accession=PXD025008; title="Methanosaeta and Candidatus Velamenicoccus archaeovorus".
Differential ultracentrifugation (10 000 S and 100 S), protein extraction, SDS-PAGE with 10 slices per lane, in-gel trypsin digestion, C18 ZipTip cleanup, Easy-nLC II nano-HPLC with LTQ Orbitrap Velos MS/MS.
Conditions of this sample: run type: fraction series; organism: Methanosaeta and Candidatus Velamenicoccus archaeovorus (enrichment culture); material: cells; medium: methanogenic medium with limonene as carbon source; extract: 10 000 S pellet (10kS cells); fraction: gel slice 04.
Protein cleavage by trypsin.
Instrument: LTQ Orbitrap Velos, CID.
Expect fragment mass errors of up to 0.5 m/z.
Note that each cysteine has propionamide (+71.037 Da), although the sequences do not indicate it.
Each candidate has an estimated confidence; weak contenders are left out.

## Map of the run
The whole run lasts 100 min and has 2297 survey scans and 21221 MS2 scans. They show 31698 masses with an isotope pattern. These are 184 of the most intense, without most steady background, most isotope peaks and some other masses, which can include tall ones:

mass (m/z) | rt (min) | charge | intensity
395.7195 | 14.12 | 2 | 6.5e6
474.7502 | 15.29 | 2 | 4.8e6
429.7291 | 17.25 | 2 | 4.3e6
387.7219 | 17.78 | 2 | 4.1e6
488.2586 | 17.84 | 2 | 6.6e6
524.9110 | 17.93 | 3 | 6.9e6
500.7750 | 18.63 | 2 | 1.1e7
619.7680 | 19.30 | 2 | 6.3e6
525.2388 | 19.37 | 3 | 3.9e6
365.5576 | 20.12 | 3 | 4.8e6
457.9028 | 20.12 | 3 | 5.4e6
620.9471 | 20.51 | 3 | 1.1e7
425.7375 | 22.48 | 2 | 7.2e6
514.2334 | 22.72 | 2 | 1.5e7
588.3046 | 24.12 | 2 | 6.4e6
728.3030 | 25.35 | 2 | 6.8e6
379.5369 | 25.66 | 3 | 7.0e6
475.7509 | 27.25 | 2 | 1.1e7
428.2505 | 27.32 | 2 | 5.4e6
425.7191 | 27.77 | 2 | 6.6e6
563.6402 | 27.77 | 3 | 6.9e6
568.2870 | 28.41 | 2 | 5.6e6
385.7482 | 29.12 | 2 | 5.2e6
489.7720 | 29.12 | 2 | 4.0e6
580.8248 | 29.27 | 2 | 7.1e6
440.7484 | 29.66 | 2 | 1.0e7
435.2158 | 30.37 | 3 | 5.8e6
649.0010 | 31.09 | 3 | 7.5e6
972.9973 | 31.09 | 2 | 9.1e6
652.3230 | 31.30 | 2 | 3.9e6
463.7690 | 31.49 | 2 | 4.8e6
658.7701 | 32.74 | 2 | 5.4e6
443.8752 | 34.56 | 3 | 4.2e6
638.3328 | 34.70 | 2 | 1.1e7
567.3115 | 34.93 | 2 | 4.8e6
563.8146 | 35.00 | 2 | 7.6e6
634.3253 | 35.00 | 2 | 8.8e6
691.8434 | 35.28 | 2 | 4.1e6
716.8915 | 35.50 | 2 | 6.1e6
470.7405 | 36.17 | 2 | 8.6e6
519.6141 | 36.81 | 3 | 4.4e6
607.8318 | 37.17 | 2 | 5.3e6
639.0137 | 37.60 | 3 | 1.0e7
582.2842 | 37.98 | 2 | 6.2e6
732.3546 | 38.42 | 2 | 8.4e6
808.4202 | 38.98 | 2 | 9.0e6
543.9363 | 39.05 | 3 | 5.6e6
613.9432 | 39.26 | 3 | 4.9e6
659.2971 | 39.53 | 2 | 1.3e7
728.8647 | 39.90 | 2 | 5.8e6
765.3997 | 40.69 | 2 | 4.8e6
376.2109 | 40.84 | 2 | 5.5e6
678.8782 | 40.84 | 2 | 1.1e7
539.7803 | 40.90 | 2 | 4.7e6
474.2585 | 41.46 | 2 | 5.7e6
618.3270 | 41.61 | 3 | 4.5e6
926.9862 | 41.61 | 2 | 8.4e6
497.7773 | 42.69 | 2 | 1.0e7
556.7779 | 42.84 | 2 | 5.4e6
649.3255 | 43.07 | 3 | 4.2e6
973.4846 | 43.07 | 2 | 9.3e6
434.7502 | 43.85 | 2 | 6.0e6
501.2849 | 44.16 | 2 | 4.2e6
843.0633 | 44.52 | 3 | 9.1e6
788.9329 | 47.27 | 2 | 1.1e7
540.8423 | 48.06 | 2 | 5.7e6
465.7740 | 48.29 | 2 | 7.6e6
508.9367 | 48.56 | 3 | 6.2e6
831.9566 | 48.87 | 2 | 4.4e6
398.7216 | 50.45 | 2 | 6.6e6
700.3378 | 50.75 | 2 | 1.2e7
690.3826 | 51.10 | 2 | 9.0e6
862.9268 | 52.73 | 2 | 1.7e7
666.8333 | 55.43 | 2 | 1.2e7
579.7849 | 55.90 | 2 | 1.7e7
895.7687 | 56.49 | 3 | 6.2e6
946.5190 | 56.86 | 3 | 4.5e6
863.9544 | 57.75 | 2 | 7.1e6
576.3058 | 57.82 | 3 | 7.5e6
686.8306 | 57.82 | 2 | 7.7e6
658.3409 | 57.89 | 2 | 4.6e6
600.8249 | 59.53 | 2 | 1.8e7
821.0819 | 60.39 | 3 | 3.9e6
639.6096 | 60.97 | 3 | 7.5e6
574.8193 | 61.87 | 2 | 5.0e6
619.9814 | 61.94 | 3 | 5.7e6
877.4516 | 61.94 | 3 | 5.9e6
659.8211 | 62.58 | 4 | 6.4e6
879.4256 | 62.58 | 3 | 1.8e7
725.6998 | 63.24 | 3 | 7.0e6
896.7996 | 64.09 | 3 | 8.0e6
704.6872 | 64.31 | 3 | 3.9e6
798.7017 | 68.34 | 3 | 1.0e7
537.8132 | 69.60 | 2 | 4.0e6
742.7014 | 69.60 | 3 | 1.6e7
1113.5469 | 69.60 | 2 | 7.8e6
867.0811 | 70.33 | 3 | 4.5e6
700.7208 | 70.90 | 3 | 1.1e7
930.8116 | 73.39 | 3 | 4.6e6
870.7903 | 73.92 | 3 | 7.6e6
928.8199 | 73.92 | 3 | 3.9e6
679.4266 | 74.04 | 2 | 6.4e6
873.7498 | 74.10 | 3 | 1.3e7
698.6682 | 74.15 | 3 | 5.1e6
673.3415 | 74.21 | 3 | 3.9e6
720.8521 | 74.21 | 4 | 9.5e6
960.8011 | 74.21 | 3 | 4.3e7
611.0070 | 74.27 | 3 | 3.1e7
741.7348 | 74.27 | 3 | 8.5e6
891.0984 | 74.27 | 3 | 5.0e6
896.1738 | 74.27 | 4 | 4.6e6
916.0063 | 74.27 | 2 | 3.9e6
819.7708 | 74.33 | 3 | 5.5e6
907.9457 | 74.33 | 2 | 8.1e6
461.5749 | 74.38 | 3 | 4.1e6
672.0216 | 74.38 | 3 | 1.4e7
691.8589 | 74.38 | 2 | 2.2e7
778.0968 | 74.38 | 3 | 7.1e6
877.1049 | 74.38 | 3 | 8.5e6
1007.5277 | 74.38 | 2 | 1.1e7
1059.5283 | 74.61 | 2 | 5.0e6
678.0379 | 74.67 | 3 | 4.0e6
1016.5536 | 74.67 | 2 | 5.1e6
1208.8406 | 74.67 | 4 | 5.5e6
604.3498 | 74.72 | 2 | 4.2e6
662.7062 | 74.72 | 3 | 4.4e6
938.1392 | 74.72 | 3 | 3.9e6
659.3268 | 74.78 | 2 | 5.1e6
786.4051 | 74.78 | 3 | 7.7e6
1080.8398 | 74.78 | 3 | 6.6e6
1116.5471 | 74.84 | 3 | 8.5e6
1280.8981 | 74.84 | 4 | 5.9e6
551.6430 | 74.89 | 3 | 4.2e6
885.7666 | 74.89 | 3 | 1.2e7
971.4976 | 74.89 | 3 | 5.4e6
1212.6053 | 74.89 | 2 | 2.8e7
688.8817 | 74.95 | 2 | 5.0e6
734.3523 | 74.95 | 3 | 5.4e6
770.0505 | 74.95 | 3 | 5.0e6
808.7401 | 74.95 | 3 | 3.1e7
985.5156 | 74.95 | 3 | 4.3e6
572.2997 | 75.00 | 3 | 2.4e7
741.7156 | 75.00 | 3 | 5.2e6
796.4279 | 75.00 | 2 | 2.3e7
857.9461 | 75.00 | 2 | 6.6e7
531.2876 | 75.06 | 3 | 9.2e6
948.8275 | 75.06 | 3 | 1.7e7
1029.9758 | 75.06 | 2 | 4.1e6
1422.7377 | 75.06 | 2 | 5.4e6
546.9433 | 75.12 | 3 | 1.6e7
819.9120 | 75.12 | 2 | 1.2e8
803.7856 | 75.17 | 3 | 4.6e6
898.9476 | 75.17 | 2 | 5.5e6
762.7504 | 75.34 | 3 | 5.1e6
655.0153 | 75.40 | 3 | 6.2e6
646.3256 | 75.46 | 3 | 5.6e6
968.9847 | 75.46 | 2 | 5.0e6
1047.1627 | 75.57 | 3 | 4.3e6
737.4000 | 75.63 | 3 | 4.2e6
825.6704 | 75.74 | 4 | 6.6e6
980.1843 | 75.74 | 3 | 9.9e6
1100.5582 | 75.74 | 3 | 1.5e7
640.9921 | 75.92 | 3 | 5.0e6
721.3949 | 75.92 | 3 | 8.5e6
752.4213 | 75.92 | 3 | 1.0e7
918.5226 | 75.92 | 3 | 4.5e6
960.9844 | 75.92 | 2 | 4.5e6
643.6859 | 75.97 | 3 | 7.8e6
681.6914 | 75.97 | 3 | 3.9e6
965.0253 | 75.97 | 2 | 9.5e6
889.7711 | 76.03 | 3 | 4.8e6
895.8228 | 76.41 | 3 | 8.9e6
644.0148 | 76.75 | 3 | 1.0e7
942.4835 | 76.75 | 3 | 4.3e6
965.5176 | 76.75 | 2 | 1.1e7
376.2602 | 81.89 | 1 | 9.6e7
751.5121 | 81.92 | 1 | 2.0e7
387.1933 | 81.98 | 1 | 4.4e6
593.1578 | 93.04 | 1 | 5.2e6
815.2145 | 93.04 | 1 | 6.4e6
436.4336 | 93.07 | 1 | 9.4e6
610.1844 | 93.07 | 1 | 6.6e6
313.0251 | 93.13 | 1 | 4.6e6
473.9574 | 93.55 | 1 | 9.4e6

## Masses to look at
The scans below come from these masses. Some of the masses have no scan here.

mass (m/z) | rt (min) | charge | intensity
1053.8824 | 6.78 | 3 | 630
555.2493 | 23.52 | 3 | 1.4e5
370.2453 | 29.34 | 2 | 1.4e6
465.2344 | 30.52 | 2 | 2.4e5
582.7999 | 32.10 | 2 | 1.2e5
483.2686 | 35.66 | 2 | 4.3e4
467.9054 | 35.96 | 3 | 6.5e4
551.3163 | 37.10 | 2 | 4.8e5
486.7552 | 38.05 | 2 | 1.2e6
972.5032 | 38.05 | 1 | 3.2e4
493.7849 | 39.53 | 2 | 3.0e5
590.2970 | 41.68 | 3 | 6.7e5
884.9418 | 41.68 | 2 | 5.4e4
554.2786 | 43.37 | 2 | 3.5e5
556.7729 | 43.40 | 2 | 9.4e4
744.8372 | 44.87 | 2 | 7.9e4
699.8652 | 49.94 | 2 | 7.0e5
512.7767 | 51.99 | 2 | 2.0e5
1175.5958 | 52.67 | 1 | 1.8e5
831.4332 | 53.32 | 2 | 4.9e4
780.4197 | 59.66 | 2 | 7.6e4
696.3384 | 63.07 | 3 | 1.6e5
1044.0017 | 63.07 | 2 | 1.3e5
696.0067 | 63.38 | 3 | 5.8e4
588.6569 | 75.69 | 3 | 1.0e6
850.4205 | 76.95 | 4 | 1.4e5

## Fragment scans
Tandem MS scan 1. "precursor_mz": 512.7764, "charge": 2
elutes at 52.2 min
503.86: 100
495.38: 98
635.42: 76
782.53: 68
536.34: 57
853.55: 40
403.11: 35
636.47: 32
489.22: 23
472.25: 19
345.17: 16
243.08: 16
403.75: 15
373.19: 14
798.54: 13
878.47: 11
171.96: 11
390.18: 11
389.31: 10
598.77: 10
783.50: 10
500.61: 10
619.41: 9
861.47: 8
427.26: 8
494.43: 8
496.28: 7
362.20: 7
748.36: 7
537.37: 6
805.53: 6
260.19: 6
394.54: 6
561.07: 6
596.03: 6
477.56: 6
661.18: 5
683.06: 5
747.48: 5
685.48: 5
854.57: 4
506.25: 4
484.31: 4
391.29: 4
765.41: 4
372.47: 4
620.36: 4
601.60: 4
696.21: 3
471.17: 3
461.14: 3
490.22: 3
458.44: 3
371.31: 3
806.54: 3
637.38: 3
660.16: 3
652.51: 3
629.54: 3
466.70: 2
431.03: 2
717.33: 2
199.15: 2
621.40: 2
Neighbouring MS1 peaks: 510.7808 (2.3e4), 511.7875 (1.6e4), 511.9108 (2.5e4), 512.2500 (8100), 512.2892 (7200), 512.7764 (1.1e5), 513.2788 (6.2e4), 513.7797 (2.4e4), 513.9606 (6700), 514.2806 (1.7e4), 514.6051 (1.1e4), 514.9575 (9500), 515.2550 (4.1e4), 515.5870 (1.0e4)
Possible identities: {"GNAFVFEIK": "high"}
Peaks accounted for: 260.19 [y2] | 389.31 [y3] | 536.34 [y4] | 635.42 [y5] | 782.53 [y6] | 853.55 [y7] | 427.26 [y7++] | 484.31 [y8++] | 171.96 [b2] | 243.08 [b3] | 390.18 [b4] | 489.22 [b5] | 878.47 [b8] | 371.31 [y3-H2O] | 373.19 [b4-NH3] | 471.17 [b5-H2O] | 472.25 [b5-NH3] | 748.36 [b7-NH3] | 861.47 [b8-NH3] | 362.20 [a4] | 503.86 [prec-H2O++] | 391.29 [b4 iso1] | 490.22 [b5 iso1] | 537.37 [y4 iso1] | 636.47 [y5 iso1] | 783.50 [y6 iso1] | 854.57 [y7 iso1]

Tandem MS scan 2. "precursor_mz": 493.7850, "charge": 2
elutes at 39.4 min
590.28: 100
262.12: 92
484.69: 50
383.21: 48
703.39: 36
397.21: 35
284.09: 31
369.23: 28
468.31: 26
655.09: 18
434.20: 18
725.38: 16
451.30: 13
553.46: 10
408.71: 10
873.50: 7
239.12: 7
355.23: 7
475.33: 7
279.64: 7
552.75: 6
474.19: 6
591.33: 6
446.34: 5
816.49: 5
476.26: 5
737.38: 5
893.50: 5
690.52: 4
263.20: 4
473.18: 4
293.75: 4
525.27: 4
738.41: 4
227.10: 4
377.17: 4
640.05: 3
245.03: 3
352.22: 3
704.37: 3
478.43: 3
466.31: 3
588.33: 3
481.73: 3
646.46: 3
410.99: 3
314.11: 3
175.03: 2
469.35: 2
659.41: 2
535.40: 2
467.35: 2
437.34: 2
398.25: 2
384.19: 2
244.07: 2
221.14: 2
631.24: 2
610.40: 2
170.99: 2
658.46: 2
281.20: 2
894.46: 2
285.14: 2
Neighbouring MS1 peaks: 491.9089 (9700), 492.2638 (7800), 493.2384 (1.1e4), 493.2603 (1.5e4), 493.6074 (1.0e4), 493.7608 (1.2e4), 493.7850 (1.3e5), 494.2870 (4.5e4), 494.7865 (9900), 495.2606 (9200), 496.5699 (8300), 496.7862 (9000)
Possible identities: {"IGLLVGGDSR": "high"}
Peaks accounted for: 175.03 [y1] | 262.12 [y2] | 377.17 [y3] | 434.20 [y4] | 590.28 [y6] | 703.39 [y7] | 352.22 [y7++] | 816.49 [y8] | 408.71 [y8++] | 873.50 [y9] | 284.09 [b3] | 397.21 [b4] | 553.46 [b6] | 610.40 [b7] | 725.38 [b8] | 473.18 [y5-H2O] | 474.19 [y5-NH3] | 478.43 [b5-H2O] | 535.40 [b6-H2O] | 369.23 [a4] | 468.31 [a5] | 484.69 [prec-H2O++] | 398.25 [b4 iso1] | 591.33 [y6 iso1] | 704.37 [y7 iso1]

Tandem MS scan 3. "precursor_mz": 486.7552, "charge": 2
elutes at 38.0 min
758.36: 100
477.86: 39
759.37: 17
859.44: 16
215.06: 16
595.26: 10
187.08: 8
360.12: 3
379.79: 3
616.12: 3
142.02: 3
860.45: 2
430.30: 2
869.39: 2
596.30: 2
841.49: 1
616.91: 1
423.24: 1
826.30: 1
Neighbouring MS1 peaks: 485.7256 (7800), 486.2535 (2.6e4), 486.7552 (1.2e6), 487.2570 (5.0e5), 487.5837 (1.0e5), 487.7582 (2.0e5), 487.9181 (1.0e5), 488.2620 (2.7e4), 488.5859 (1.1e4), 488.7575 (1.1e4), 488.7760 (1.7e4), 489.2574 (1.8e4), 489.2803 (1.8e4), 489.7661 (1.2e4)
Possible identities: {"ITYGDLYK": "high"}
Peaks accounted for: 423.24 [y3] | 595.26 [y5] | 758.36 [y6] | 379.79 [y6++] | 859.44 [y7] | 215.06 [b2] | 826.30 [b7] | 360.12 [b3-H2O] | 187.08 [a2] | 477.86 [prec-H2O++] | 596.30 [y5 iso1] | 759.37 [y6 iso1] | 860.45 [y7 iso1]

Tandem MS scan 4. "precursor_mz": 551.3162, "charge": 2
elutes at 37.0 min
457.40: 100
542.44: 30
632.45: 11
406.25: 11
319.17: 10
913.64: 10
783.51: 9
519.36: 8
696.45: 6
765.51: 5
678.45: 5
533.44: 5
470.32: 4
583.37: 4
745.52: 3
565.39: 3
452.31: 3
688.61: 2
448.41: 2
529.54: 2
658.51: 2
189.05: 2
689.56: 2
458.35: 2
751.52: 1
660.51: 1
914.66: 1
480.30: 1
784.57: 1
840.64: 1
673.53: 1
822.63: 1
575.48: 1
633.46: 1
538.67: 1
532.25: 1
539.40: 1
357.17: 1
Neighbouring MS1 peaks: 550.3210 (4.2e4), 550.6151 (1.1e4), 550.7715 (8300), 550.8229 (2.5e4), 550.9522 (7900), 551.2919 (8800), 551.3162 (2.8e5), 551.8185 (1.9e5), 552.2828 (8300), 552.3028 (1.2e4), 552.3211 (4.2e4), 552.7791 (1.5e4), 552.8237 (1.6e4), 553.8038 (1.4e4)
Possible identities: {"STPAILLSGSR": "high"}
Peaks accounted for: 319.17 [y3] | 406.25 [y4] | 519.36 [y5] | 632.45 [y6] | 745.52 [y7] | 913.64 [y9] | 457.40 [y9++] | 470.32 [b5] | 583.37 [b6] | 696.45 [b7] | 783.51 [b8] | 452.31 [b5-H2O] | 565.39 [b6-H2O] | 678.45 [b7-H2O] | 765.51 [b8-H2O] | 542.44 [prec-H2O++] | 633.46 [y6 iso1] | 784.57 [b8 iso1] | 914.66 [y9 iso1]

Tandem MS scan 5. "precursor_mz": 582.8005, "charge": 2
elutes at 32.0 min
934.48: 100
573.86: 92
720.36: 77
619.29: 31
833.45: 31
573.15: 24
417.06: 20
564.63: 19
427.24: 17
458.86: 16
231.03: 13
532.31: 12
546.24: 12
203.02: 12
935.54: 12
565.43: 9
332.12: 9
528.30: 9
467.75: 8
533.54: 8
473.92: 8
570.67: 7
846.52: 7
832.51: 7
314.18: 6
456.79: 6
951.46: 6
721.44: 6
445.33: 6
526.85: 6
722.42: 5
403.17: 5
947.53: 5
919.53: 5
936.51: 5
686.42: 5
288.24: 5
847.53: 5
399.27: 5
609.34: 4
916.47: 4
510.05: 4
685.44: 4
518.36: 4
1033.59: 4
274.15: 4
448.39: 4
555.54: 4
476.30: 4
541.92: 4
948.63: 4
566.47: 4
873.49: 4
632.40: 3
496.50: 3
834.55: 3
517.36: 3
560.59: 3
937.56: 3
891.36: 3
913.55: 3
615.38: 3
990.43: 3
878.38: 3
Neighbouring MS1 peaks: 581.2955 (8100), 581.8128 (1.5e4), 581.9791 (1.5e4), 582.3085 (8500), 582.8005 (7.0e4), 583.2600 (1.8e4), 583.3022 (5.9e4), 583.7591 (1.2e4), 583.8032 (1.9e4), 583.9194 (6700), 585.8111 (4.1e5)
Possible identities: {"MVTITSEEVR": "high"}
Peaks accounted for: 274.15 [y2] | 403.17 [y3] | 532.31 [y4] | 619.29 [y5] | 720.36 [y6] | 833.45 [y7] | 934.48 [y8] | 467.75 [y8++] | 1033.59 [y9] | 517.36 [y9++] | 231.03 [b2] | 332.12 [b3] | 445.33 [b4] | 546.24 [b5] | 891.36 [b8] | 990.43 [b9] | 916.47 [y8-H2O] | 458.86 [y8-H2O++] | 314.18 [b3-H2O] | 427.24 [b4-H2O] | 528.30 [b5-H2O] | 615.38 [b6-H2O] | 203.02 [a2] | 573.86 [prec-H2O++] | 721.44 [y6 iso1] | 834.55 [y7 iso1] | 935.54 [y8 iso1]

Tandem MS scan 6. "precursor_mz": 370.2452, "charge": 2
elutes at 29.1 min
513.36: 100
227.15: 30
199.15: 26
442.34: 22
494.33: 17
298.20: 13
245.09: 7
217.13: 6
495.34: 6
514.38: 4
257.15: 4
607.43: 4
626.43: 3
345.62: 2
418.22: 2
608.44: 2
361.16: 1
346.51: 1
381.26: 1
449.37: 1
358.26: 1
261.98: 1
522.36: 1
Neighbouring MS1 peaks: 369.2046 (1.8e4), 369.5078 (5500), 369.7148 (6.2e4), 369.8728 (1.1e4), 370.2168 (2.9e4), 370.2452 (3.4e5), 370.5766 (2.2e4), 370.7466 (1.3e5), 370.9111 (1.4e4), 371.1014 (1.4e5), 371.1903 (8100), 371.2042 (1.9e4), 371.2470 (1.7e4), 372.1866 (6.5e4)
Possible identities: {"IIAPLGR": "fairly high"}
Peaks accounted for: 442.34 [y4] | 513.36 [y5] | 257.15 [y5++] | 626.43 [y6] | 227.15 [b2] | 298.20 [b3] | 199.15 [a2] | 514.38 [y5 iso1]

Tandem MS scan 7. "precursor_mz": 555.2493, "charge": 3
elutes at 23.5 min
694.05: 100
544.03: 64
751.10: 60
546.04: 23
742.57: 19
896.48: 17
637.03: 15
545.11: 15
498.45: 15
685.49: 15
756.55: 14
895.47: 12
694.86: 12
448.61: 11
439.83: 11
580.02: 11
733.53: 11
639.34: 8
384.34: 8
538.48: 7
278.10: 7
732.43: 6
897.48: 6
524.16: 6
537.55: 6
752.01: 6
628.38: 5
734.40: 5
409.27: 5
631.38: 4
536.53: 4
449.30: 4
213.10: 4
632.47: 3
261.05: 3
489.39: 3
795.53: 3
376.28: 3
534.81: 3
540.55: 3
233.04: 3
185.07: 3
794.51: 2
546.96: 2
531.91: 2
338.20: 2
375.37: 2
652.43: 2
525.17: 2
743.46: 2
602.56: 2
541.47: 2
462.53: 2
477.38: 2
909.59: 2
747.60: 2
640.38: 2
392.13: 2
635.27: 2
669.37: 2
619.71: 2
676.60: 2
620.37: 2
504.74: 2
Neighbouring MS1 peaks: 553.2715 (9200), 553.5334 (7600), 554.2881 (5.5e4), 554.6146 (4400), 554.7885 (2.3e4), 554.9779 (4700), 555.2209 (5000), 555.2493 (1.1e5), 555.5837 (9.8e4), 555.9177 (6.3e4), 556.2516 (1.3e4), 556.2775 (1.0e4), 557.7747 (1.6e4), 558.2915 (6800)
Possible identities: {"YNNNYVEKDDAYR": "high"}
Peaks accounted for: 338.20 [y2] | 409.27 [y3] | 524.16 [y4] | 639.34 [y5] | 384.34 [y6++] | 896.48 [y7] | 448.61 [y7++] | 498.45 [y8++] | 580.02 [y9++] | 637.03 [y10++] | 694.05 [y11++] | 751.10 [y12++] | 278.10 [b2] | 669.37 [b5] | 439.83 [y7-H2O++] | 525.17 [y4 iso1] | 640.38 [y5 iso1]

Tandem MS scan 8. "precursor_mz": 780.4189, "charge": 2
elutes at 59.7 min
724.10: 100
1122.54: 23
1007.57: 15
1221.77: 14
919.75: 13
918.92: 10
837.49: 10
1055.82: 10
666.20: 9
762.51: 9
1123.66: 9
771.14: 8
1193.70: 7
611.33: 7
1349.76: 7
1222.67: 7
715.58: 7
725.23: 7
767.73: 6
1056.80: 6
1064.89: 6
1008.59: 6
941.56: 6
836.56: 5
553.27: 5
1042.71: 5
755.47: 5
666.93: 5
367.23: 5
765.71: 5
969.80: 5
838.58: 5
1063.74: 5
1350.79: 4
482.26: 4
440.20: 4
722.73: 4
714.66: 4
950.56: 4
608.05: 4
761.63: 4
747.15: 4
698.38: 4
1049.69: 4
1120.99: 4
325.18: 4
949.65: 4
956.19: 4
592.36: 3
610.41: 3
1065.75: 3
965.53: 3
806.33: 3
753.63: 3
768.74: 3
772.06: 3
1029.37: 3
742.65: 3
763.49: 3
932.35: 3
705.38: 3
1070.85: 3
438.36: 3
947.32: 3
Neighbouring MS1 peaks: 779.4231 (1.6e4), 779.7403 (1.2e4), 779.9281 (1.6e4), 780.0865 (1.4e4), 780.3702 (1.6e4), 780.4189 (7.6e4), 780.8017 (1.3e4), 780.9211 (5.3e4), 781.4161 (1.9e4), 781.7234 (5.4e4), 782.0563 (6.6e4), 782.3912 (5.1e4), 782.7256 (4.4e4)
Possible identities: {"IPQVDGLIIEDYGK": "high"}
Peaks accounted for: 367.23 [y3] | 482.26 [y4] | 611.33 [y5] | 837.49 [y7] | 950.56 [y8] | 1007.57 [y9] | 1122.54 [y10] | 1221.77 [y11] | 1349.76 [y12] | 724.10 [y13++] | 438.36 [b4] | 553.27 [b5] | 610.41 [b6] | 836.56 [b8] | 949.65 [b9] | 1193.70 [b11] | 592.36 [b6-H2O] | 705.38 [b7-H2O] | 838.58 [y7 iso1] | 1008.59 [y9 iso1] | 1123.66 [y10 iso1] | 1222.67 [y11 iso1] | 1350.79 [y12 iso1]

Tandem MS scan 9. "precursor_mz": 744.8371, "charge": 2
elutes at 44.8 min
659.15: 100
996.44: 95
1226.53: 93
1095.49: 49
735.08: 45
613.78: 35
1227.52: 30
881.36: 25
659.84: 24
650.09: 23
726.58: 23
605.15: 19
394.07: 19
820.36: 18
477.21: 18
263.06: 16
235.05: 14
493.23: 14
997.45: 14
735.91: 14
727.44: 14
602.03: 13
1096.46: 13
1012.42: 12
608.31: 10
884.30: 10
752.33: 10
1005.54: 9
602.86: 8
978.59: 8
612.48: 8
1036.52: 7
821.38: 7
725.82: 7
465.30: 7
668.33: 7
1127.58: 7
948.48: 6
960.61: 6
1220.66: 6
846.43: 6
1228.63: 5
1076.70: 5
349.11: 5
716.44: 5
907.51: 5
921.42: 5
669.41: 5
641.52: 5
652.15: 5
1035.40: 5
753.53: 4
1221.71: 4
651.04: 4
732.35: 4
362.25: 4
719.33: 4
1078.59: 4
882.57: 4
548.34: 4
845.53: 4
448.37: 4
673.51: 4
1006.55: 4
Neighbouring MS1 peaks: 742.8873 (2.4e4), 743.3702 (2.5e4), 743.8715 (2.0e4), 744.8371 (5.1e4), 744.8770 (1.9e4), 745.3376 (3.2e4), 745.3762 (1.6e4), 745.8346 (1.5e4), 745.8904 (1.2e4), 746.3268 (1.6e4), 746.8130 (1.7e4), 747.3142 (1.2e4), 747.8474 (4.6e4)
Possible identities: {"YVMVDEFQDTNK": "high"}
Peaks accounted for: 362.25 [y3] | 477.21 [y4] | 605.15 [y5] | 752.33 [y6] | 881.36 [y7] | 996.44 [y8] | 1095.49 [y9] | 548.34 [y9++] | 1226.53 [y10] | 613.78 [y10++] | 263.06 [b2] | 394.07 [b3] | 493.23 [b4] | 608.31 [b5] | 884.30 [b7] | 1012.42 [b8] | 1127.58 [b9] | 719.33 [b6-H2O] | 235.05 [a2] | 465.30 [a4] | 997.45 [y8 iso1] | 1096.46 [y9 iso1] | 1227.52 [y10 iso1]

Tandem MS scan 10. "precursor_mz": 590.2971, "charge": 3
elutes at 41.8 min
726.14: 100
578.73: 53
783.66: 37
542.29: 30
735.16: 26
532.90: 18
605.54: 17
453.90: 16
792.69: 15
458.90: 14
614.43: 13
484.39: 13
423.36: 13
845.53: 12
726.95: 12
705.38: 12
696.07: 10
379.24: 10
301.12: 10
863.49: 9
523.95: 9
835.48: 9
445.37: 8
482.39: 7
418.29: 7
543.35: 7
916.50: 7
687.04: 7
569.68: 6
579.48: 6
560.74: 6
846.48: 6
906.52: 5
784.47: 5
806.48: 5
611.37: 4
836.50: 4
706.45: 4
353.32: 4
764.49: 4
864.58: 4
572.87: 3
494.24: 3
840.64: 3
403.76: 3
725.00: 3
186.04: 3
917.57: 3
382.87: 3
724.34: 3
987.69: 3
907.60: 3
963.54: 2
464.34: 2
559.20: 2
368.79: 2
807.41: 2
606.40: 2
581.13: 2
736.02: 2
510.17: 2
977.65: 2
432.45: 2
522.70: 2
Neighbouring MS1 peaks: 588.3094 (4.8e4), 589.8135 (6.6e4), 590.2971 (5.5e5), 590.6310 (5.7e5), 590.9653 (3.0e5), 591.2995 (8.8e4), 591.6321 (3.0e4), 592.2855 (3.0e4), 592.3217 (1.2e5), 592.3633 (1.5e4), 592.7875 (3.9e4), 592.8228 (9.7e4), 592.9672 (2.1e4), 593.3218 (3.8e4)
Possible identities: {"ANDPRPIAAGTYYGFR": "high"}
Peaks accounted for: 379.24 [y3] | 542.29 [y4] | 705.38 [y5] | 806.48 [y6] | 403.76 [y6++] | 863.49 [y7] | 735.16 [y13++] | 792.69 [y14++] | 186.04 [b2] | 301.12 [b3] | 764.49 [b7] | 835.48 [b8] | 418.29 [b8++] | 906.52 [b9] | 453.90 [b9++] | 963.54 [b10] | 482.39 [b10++] | 532.90 [b11++] | 614.43 [b12++] | 696.07 [b13++] | 724.34 [b14++] | 845.53 [y7-H2O] | 916.50 [y8-H2O] | 458.90 [y8-H2O++] | 726.14 [y13-H2O++] | 783.66 [y14-H2O++] | 523.95 [b11-H2O++] | 605.54 [b12-H2O++] | 543.35 [y4 iso1] | 706.45 [y5 iso1] | 807.41 [y6 iso1] | 836.50 [b8 iso1] | 864.58 [y7 iso1] | 907.60 [b9 iso1] | 917.57 [y8-H2O iso1]

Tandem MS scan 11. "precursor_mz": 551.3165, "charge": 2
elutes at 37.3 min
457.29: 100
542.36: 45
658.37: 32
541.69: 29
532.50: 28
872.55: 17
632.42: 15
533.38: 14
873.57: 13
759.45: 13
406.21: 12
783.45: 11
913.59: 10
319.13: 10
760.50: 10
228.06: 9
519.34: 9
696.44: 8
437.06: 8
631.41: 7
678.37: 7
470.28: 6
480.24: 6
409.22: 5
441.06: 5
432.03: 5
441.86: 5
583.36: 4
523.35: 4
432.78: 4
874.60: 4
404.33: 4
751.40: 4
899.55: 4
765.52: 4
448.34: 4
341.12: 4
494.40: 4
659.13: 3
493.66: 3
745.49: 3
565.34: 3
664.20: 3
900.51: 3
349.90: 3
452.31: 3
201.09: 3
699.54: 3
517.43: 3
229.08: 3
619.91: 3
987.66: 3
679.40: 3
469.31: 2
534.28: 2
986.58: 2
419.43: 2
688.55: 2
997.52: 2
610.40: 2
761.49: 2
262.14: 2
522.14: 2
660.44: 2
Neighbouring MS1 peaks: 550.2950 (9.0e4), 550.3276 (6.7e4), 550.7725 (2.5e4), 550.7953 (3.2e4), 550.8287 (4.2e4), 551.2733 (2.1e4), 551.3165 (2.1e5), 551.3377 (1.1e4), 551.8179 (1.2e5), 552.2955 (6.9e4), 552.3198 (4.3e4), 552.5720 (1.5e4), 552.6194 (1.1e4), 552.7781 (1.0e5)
Same precursor as scan 4 and at about the same time. Recurring here: scan 4's b8, y3, y4, y5, y6, y7, y9 and y9++.
Possible identities: {"STPAILLSGSR": "high"}
Peaks accounted for: 262.14 [y2] | 319.13 [y3] | 406.21 [y4] | 519.34 [y5] | 632.42 [y6] | 745.49 [y7] | 913.59 [y9] | 457.29 [y9++] | 470.28 [b5] | 583.36 [b6] | 696.44 [b7] | 783.45 [b8] | 452.31 [b5-H2O] | 565.34 [b6-H2O] | 678.37 [b7-H2O] | 765.52 [b8-H2O] | 899.55 [a10] | 542.36 [prec-H2O++] | 679.40 [b7-H2O iso1]

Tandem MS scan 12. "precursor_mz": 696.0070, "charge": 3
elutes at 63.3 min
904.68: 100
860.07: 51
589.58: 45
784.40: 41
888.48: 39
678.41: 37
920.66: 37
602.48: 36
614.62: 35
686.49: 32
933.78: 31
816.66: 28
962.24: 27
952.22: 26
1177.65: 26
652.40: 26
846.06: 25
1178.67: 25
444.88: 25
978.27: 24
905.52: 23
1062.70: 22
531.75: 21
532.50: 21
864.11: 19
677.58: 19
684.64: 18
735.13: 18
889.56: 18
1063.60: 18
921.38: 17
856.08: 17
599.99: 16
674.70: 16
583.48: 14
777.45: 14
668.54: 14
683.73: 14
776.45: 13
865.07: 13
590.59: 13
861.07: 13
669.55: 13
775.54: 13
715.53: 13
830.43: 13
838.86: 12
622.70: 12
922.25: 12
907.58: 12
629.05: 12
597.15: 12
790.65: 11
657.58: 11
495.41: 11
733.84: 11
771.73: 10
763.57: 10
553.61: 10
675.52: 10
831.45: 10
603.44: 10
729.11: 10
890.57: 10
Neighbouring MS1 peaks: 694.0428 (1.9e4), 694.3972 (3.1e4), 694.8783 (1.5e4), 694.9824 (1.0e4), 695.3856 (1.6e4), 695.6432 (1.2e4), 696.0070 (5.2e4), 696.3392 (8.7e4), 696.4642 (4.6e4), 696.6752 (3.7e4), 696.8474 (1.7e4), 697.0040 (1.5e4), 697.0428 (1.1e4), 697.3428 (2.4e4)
Possible identities: {"YGFSYLQHM(+15.99)IDLGLEQR": "fairly high"}
Peaks accounted for: 602.48 [y5] | 715.53 [y6] | 830.43 [y7] | 614.62 [y10++] | 678.41 [y11++] | 735.13 [y12++] | 816.66 [y13++] | 860.07 [y14++] | 933.78 [y15++] | 962.24 [y16++] | 629.05 [b10++] | 686.49 [b11++] | 603.44 [y5 iso1]

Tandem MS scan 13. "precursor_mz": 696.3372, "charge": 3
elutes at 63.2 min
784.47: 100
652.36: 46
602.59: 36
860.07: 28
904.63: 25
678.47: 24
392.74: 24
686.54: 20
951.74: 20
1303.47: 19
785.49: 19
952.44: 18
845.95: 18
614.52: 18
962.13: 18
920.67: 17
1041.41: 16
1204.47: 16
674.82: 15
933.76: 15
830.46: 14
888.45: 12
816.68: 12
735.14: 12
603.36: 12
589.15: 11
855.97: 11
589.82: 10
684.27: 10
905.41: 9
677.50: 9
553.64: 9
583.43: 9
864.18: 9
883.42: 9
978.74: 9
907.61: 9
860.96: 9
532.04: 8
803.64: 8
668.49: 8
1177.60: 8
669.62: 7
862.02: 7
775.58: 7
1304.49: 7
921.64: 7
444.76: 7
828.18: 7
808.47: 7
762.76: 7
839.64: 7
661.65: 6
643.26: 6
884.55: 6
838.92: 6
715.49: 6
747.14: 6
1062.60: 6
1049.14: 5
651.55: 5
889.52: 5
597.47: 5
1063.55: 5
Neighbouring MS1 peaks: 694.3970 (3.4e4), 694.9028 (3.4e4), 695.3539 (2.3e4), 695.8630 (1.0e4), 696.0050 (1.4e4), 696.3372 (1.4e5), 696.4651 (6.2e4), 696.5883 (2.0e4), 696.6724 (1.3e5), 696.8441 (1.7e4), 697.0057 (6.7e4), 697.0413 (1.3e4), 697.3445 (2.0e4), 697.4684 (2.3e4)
Possible identities: {"YGFSYLQHM(+15.99)IDLGLEQR as its M+1 isotope": "fairly high"}
Peaks accounted for: 602.59 [y5] | 715.49 [y6] | 830.46 [y7] | 614.52 [y10++] | 678.47 [y11++] | 735.14 [y12++] | 816.68 [y13++] | 860.07 [y14++] | 933.76 [y15++] | 962.13 [y16++] | 686.54 [b11++] | 828.18 [b14++] | 677.50 [b11-H2O++] | 883.42 [b15-H2O++]

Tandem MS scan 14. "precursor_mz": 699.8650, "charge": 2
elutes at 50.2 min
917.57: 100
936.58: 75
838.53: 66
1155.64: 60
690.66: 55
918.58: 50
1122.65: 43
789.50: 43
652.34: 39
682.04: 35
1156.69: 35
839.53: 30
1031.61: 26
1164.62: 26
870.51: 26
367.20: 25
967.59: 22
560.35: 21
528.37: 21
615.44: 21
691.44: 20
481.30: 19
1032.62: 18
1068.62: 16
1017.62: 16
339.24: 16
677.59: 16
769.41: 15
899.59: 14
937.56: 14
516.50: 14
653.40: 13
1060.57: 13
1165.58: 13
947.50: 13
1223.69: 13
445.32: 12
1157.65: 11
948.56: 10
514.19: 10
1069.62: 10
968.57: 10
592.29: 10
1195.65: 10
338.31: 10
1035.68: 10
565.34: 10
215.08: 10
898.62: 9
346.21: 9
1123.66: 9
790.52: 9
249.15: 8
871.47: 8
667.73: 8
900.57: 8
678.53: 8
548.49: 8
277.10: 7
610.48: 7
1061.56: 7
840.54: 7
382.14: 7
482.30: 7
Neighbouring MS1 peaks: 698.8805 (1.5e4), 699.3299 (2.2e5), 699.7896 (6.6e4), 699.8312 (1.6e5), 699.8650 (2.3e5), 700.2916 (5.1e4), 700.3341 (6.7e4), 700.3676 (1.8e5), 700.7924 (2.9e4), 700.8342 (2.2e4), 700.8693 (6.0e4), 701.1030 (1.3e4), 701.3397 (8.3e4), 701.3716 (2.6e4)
Possible identities: {"YLSVFSSSPNLGK": "high"}
Peaks accounted for: 528.37 [y5] | 615.44 [y6] | 789.50 [y8] | 936.58 [y9] | 1035.68 [y10] | 1122.65 [y11] | 277.10 [b2] | 610.48 [b5] | 1195.65 [b11] | 1017.62 [y10-H2O] | 346.21 [b3-H2O] | 445.32 [b4-H2O] | 592.29 [b5-H2O] | 249.15 [a2] | 690.66 [prec-H2O++] | 790.52 [y8 iso1] | 937.56 [y9 iso1] | 1123.66 [y11 iso1]

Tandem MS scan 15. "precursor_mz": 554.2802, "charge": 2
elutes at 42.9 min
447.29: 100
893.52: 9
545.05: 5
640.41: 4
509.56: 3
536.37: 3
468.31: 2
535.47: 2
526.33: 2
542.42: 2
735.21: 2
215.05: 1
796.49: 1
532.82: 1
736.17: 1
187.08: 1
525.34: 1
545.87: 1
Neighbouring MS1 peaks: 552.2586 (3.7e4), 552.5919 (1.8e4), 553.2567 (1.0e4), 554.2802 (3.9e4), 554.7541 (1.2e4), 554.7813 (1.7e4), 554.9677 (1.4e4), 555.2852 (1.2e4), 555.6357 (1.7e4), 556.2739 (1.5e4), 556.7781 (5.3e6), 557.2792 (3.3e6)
Possible identities: not identified

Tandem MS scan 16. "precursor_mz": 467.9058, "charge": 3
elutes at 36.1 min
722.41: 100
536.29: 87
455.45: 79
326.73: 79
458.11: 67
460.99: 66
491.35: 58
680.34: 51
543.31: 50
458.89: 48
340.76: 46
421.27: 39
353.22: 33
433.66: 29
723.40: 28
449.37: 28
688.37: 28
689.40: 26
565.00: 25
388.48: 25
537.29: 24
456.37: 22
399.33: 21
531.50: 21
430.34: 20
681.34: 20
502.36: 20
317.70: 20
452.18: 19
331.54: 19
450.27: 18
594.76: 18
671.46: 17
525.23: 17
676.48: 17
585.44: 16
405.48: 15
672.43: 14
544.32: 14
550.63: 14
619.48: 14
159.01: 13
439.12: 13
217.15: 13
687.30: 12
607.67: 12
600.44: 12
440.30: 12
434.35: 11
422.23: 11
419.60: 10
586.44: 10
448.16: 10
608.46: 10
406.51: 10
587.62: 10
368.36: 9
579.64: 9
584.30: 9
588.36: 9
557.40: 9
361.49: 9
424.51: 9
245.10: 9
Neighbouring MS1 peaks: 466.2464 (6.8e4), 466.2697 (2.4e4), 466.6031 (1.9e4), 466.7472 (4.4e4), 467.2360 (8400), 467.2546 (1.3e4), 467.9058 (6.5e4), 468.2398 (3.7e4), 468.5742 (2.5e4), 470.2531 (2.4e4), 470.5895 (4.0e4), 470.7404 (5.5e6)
Possible identities: {"RLEGSHWDFVR": "high"}
Peaks accounted for: 421.27 [y3] | 536.29 [y4] | 722.41 [y5] | 430.34 [y6++] | 502.36 [y8++] | 399.33 [b3] | 543.31 [b5] | 680.34 [b6] | 340.76 [b6++] | 433.66 [b7++] | 491.35 [b8++] | 565.00 [b9++] | 422.23 [y3 iso1] | 537.29 [y4 iso1] | 544.32 [b5 iso1] | 681.34 [b6 iso1] | 723.40 [y5 iso1]

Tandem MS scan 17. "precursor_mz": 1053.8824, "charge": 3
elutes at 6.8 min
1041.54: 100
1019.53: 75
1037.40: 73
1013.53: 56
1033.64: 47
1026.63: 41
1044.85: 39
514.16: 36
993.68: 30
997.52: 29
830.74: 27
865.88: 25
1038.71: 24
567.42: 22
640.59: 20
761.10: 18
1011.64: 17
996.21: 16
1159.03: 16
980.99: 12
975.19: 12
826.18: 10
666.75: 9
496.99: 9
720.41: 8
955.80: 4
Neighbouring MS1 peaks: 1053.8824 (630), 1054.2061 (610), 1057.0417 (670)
Possible identities: unidentified

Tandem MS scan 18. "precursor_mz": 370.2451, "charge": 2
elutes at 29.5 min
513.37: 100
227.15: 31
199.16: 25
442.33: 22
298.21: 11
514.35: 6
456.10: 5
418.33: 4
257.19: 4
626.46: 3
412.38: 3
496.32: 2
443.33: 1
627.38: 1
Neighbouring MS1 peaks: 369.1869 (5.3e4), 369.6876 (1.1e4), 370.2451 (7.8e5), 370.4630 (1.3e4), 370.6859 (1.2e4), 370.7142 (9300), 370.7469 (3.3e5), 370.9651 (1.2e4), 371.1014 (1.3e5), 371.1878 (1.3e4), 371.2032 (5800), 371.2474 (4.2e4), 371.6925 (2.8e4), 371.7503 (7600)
Same precursor as scan 6 and at about the same time. Recurring here: scan 6's b2, b3, y4, y5, y5++ and y6.
Possible identities: {"IIAPLGR": "high"}
Peaks accounted for: 442.33 [y4] | 513.37 [y5] | 257.19 [y5++] | 626.46 [y6] | 227.15 [b2] | 298.21 [b3] | 496.32 [y5-NH3] | 199.16 [a2] | 443.33 [y4 iso1] | 514.35 [y5 iso1] | 627.38 [y6 iso1]

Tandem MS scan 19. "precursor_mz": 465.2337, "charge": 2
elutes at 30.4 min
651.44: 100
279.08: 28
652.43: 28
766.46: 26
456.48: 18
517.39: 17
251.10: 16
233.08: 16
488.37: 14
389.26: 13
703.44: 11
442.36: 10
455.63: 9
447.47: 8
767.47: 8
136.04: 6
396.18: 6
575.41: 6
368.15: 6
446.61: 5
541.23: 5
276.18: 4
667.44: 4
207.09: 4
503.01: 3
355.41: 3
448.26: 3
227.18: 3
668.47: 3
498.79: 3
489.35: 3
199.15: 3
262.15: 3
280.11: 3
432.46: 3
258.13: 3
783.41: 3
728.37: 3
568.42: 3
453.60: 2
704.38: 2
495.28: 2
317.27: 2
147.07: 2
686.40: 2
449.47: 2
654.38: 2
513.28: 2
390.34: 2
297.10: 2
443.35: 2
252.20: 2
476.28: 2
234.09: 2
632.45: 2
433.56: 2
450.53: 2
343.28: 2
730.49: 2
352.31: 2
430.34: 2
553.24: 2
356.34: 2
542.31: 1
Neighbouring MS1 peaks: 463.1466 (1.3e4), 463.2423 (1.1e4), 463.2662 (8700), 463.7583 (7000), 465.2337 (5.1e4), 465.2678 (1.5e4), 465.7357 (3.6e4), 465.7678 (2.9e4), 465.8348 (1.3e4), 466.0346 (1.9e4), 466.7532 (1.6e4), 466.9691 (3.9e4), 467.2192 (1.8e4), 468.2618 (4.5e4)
Possible identities: {"YDYVIEK": "high"}
Peaks accounted for: 147.07 [y1] | 276.18 [y2] | 389.26 [y3] | 488.37 [y4] | 651.44 [y5] | 766.46 [y6] | 279.08 [b2] | 442.36 [b3] | 541.23 [b4] | 654.38 [b5] | 783.41 [b6] | 258.13 [y2-H2O] | 251.10 [a2] | 513.28 [a4] | 456.48 [prec-H2O++] | 390.34 [y3 iso1] | 443.35 [b3 iso1] | 489.35 [y4 iso1] | 542.31 [b4 iso1] | 652.43 [y5 iso1] | 767.47 [y6 iso1]

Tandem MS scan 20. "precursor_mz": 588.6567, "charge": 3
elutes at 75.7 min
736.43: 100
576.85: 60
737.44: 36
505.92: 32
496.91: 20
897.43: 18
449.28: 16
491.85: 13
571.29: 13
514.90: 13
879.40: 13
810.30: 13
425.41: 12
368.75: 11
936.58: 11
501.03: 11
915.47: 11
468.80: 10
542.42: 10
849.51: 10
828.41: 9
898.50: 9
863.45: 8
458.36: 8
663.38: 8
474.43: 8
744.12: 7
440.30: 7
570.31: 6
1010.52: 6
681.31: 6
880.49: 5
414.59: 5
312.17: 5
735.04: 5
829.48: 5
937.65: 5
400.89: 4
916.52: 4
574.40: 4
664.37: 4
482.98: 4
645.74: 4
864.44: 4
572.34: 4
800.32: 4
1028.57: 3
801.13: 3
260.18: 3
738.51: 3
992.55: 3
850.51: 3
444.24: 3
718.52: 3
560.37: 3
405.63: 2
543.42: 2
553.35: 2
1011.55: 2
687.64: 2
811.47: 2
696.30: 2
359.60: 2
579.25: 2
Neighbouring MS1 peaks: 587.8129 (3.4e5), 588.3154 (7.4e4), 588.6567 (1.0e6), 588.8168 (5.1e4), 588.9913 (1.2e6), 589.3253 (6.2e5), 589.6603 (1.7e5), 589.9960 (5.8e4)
Possible identities: {"ETLHSLFSIFDTILK": "high"}
Peaks accounted for: 260.18 [y2] | 474.43 [y4] | 736.43 [y6] | 368.75 [y6++] | 849.51 [y7] | 425.41 [y7++] | 936.58 [y8] | 468.80 [y8++] | 542.42 [y9++] | 681.31 [b6] | 828.41 [b7] | 915.47 [b8] | 458.36 [b8++] | 1028.57 [b9] | 514.90 [b9++] | 571.29 [y5-H2O] | 718.52 [y6-H2O] | 663.38 [b6-H2O] | 897.43 [b8-H2O] | 449.28 [b8-H2O++] | 1010.52 [b9-H2O] | 505.92 [b9-H2O++] | 664.37 [b6-H2O iso1] | 737.44 [y6 iso1] | 829.48 [b7 iso1] | 850.51 [y7 iso1] | 898.50 [b8-H2O iso1] | 916.52 [b8 iso1] | 937.65 [y8 iso1] | 1011.55 [b9-H2O iso1]

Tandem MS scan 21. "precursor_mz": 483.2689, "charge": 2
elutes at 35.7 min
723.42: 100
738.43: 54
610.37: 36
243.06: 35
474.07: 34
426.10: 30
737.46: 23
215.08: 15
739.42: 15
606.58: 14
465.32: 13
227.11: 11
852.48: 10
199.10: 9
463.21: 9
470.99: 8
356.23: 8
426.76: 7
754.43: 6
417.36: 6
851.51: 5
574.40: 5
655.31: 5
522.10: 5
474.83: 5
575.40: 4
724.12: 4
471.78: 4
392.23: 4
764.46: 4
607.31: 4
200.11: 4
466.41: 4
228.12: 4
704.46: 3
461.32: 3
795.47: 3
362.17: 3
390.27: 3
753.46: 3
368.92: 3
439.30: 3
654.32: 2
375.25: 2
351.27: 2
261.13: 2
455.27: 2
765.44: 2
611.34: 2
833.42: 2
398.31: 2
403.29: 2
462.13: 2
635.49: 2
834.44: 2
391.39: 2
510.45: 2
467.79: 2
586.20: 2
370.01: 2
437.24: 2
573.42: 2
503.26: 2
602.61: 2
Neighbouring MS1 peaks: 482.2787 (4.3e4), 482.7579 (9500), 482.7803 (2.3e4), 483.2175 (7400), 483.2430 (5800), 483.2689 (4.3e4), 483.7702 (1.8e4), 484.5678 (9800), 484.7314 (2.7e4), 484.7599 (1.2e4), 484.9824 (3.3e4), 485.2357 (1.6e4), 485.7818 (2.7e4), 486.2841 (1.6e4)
Possible identities: {"IEIFASSAK": "high"}
Peaks accounted for: 392.23 [y4] | 463.21 [y5] | 610.37 [y6] | 723.42 [y7] | 362.17 [y7++] | 852.48 [y8] | 426.76 [y8++] | 243.06 [b2] | 356.23 [b3] | 503.26 [b4] | 574.40 [b5] | 375.25 [y4-NH3] | 215.08 [a2] | 474.07 [prec-H2O++] | 611.34 [y6 iso1]

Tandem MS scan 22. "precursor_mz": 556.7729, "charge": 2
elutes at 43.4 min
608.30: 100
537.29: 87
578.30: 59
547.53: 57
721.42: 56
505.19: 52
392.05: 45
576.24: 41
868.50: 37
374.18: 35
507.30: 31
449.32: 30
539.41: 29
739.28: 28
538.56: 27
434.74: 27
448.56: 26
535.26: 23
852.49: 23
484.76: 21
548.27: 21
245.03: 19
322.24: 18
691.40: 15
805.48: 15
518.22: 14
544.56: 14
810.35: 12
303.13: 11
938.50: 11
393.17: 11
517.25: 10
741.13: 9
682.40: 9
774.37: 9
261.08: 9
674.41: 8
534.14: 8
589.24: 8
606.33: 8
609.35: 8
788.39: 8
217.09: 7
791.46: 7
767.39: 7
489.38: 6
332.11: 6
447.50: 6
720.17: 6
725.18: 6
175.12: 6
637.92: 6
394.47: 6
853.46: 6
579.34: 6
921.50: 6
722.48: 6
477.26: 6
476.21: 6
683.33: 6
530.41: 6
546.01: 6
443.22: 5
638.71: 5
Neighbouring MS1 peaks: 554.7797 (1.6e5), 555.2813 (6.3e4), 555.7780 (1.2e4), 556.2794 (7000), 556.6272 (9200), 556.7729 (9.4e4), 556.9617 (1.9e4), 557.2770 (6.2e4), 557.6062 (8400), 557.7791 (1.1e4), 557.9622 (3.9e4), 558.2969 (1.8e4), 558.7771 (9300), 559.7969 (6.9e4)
Possible identities: {"DEFLAYAQR": "high"}
Peaks accounted for: 175.12 [y1] | 303.13 [y2] | 374.18 [y3] | 537.29 [y4] | 608.30 [y5] | 721.42 [y6] | 868.50 [y7] | 434.74 [y7++] | 245.03 [b2] | 392.05 [b3] | 505.19 [b4] | 576.24 [b5] | 739.28 [b6] | 810.35 [b7] | 938.50 [b8] | 921.50 [b8-NH3] | 217.09 [a2] | 477.26 [a4] | 547.53 [prec-H2O++] | 393.17 [b3 iso1] | 609.35 [y5 iso1] | 722.48 [y6 iso1]

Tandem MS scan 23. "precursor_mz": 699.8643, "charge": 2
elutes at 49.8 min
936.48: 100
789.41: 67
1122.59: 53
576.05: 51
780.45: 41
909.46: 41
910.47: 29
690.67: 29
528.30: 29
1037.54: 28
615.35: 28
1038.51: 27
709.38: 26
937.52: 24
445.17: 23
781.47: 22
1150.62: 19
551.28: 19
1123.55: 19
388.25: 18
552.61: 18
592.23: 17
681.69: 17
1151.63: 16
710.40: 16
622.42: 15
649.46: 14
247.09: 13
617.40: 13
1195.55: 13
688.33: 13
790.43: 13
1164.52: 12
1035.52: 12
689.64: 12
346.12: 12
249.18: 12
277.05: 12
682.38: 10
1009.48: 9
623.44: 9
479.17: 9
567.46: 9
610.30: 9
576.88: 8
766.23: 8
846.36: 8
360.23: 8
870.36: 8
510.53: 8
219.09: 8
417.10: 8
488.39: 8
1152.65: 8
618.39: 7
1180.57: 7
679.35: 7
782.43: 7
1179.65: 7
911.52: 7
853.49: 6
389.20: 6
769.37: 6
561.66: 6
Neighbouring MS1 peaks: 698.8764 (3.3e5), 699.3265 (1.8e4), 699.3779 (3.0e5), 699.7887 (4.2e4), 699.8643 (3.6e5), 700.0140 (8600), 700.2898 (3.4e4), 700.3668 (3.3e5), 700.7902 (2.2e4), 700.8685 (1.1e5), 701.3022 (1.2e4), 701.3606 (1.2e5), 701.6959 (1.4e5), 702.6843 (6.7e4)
The same precursor as scan 14 and at about the same time. The peaks in common include scan 14's b5, b11, y5, y6, y8, y9, y10 and y11.
Possible identities: {"YLSVFSSSPNLGK": "high"}
Peaks accounted for: 528.30 [y5] | 615.35 [y6] | 789.41 [y8] | 936.48 [y9] | 1035.52 [y10] | 1122.59 [y11] | 561.66 [y11++] | 277.05 [b2] | 610.30 [b5] | 1195.55 [b11] | 346.12 [b3-H2O] | 445.17 [b4-H2O] | 592.23 [b5-H2O] | 679.35 [b6-H2O] | 853.49 [b8-H2O] | 249.18 [a2] | 790.43 [y8 iso1] | 937.52 [y9 iso1] | 1123.55 [y11 iso1]

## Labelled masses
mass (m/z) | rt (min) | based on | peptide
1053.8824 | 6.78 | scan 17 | unlabelled
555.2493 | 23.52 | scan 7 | YNNNYVEKDDAYR
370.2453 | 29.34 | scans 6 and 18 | IIAPLGR
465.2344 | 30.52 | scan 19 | YDYVIEK
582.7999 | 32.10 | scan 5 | MVTITSEEVR
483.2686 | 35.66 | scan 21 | IEIFASSAK
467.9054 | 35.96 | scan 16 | RLEGSHWDFVR
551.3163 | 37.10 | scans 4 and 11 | STPAILLSGSR
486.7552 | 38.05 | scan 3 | ITYGDLYK
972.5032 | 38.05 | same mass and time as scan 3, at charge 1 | ITYGDLYK
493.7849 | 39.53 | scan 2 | IGLLVGGDSR
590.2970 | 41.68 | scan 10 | ANDPRPIAAGTYYGFR
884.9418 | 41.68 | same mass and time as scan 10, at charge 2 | ANDPRPIAAGTYYGFR
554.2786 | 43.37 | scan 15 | unlabelled
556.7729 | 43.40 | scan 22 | DEFLAYAQR
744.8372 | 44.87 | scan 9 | YVMVDEFQDTNK
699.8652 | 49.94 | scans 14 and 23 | YLSVFSSSPNLGK
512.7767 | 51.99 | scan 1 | GNAFVFEIK
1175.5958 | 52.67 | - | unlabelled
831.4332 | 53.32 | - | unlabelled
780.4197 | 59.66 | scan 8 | IPQVDGLIIEDYGK
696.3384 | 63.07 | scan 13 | YGFSYLQHM(+15.99)IDLGLEQR as its M+1 isotope
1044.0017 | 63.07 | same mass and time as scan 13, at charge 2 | YGFSYLQHM(+15.99)IDLGLEQR as its M+1 isotope
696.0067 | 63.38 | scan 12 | YGFSYLQHM(+15.99)IDLGLEQR
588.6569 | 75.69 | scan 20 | ETLHSLFSIFDTILK
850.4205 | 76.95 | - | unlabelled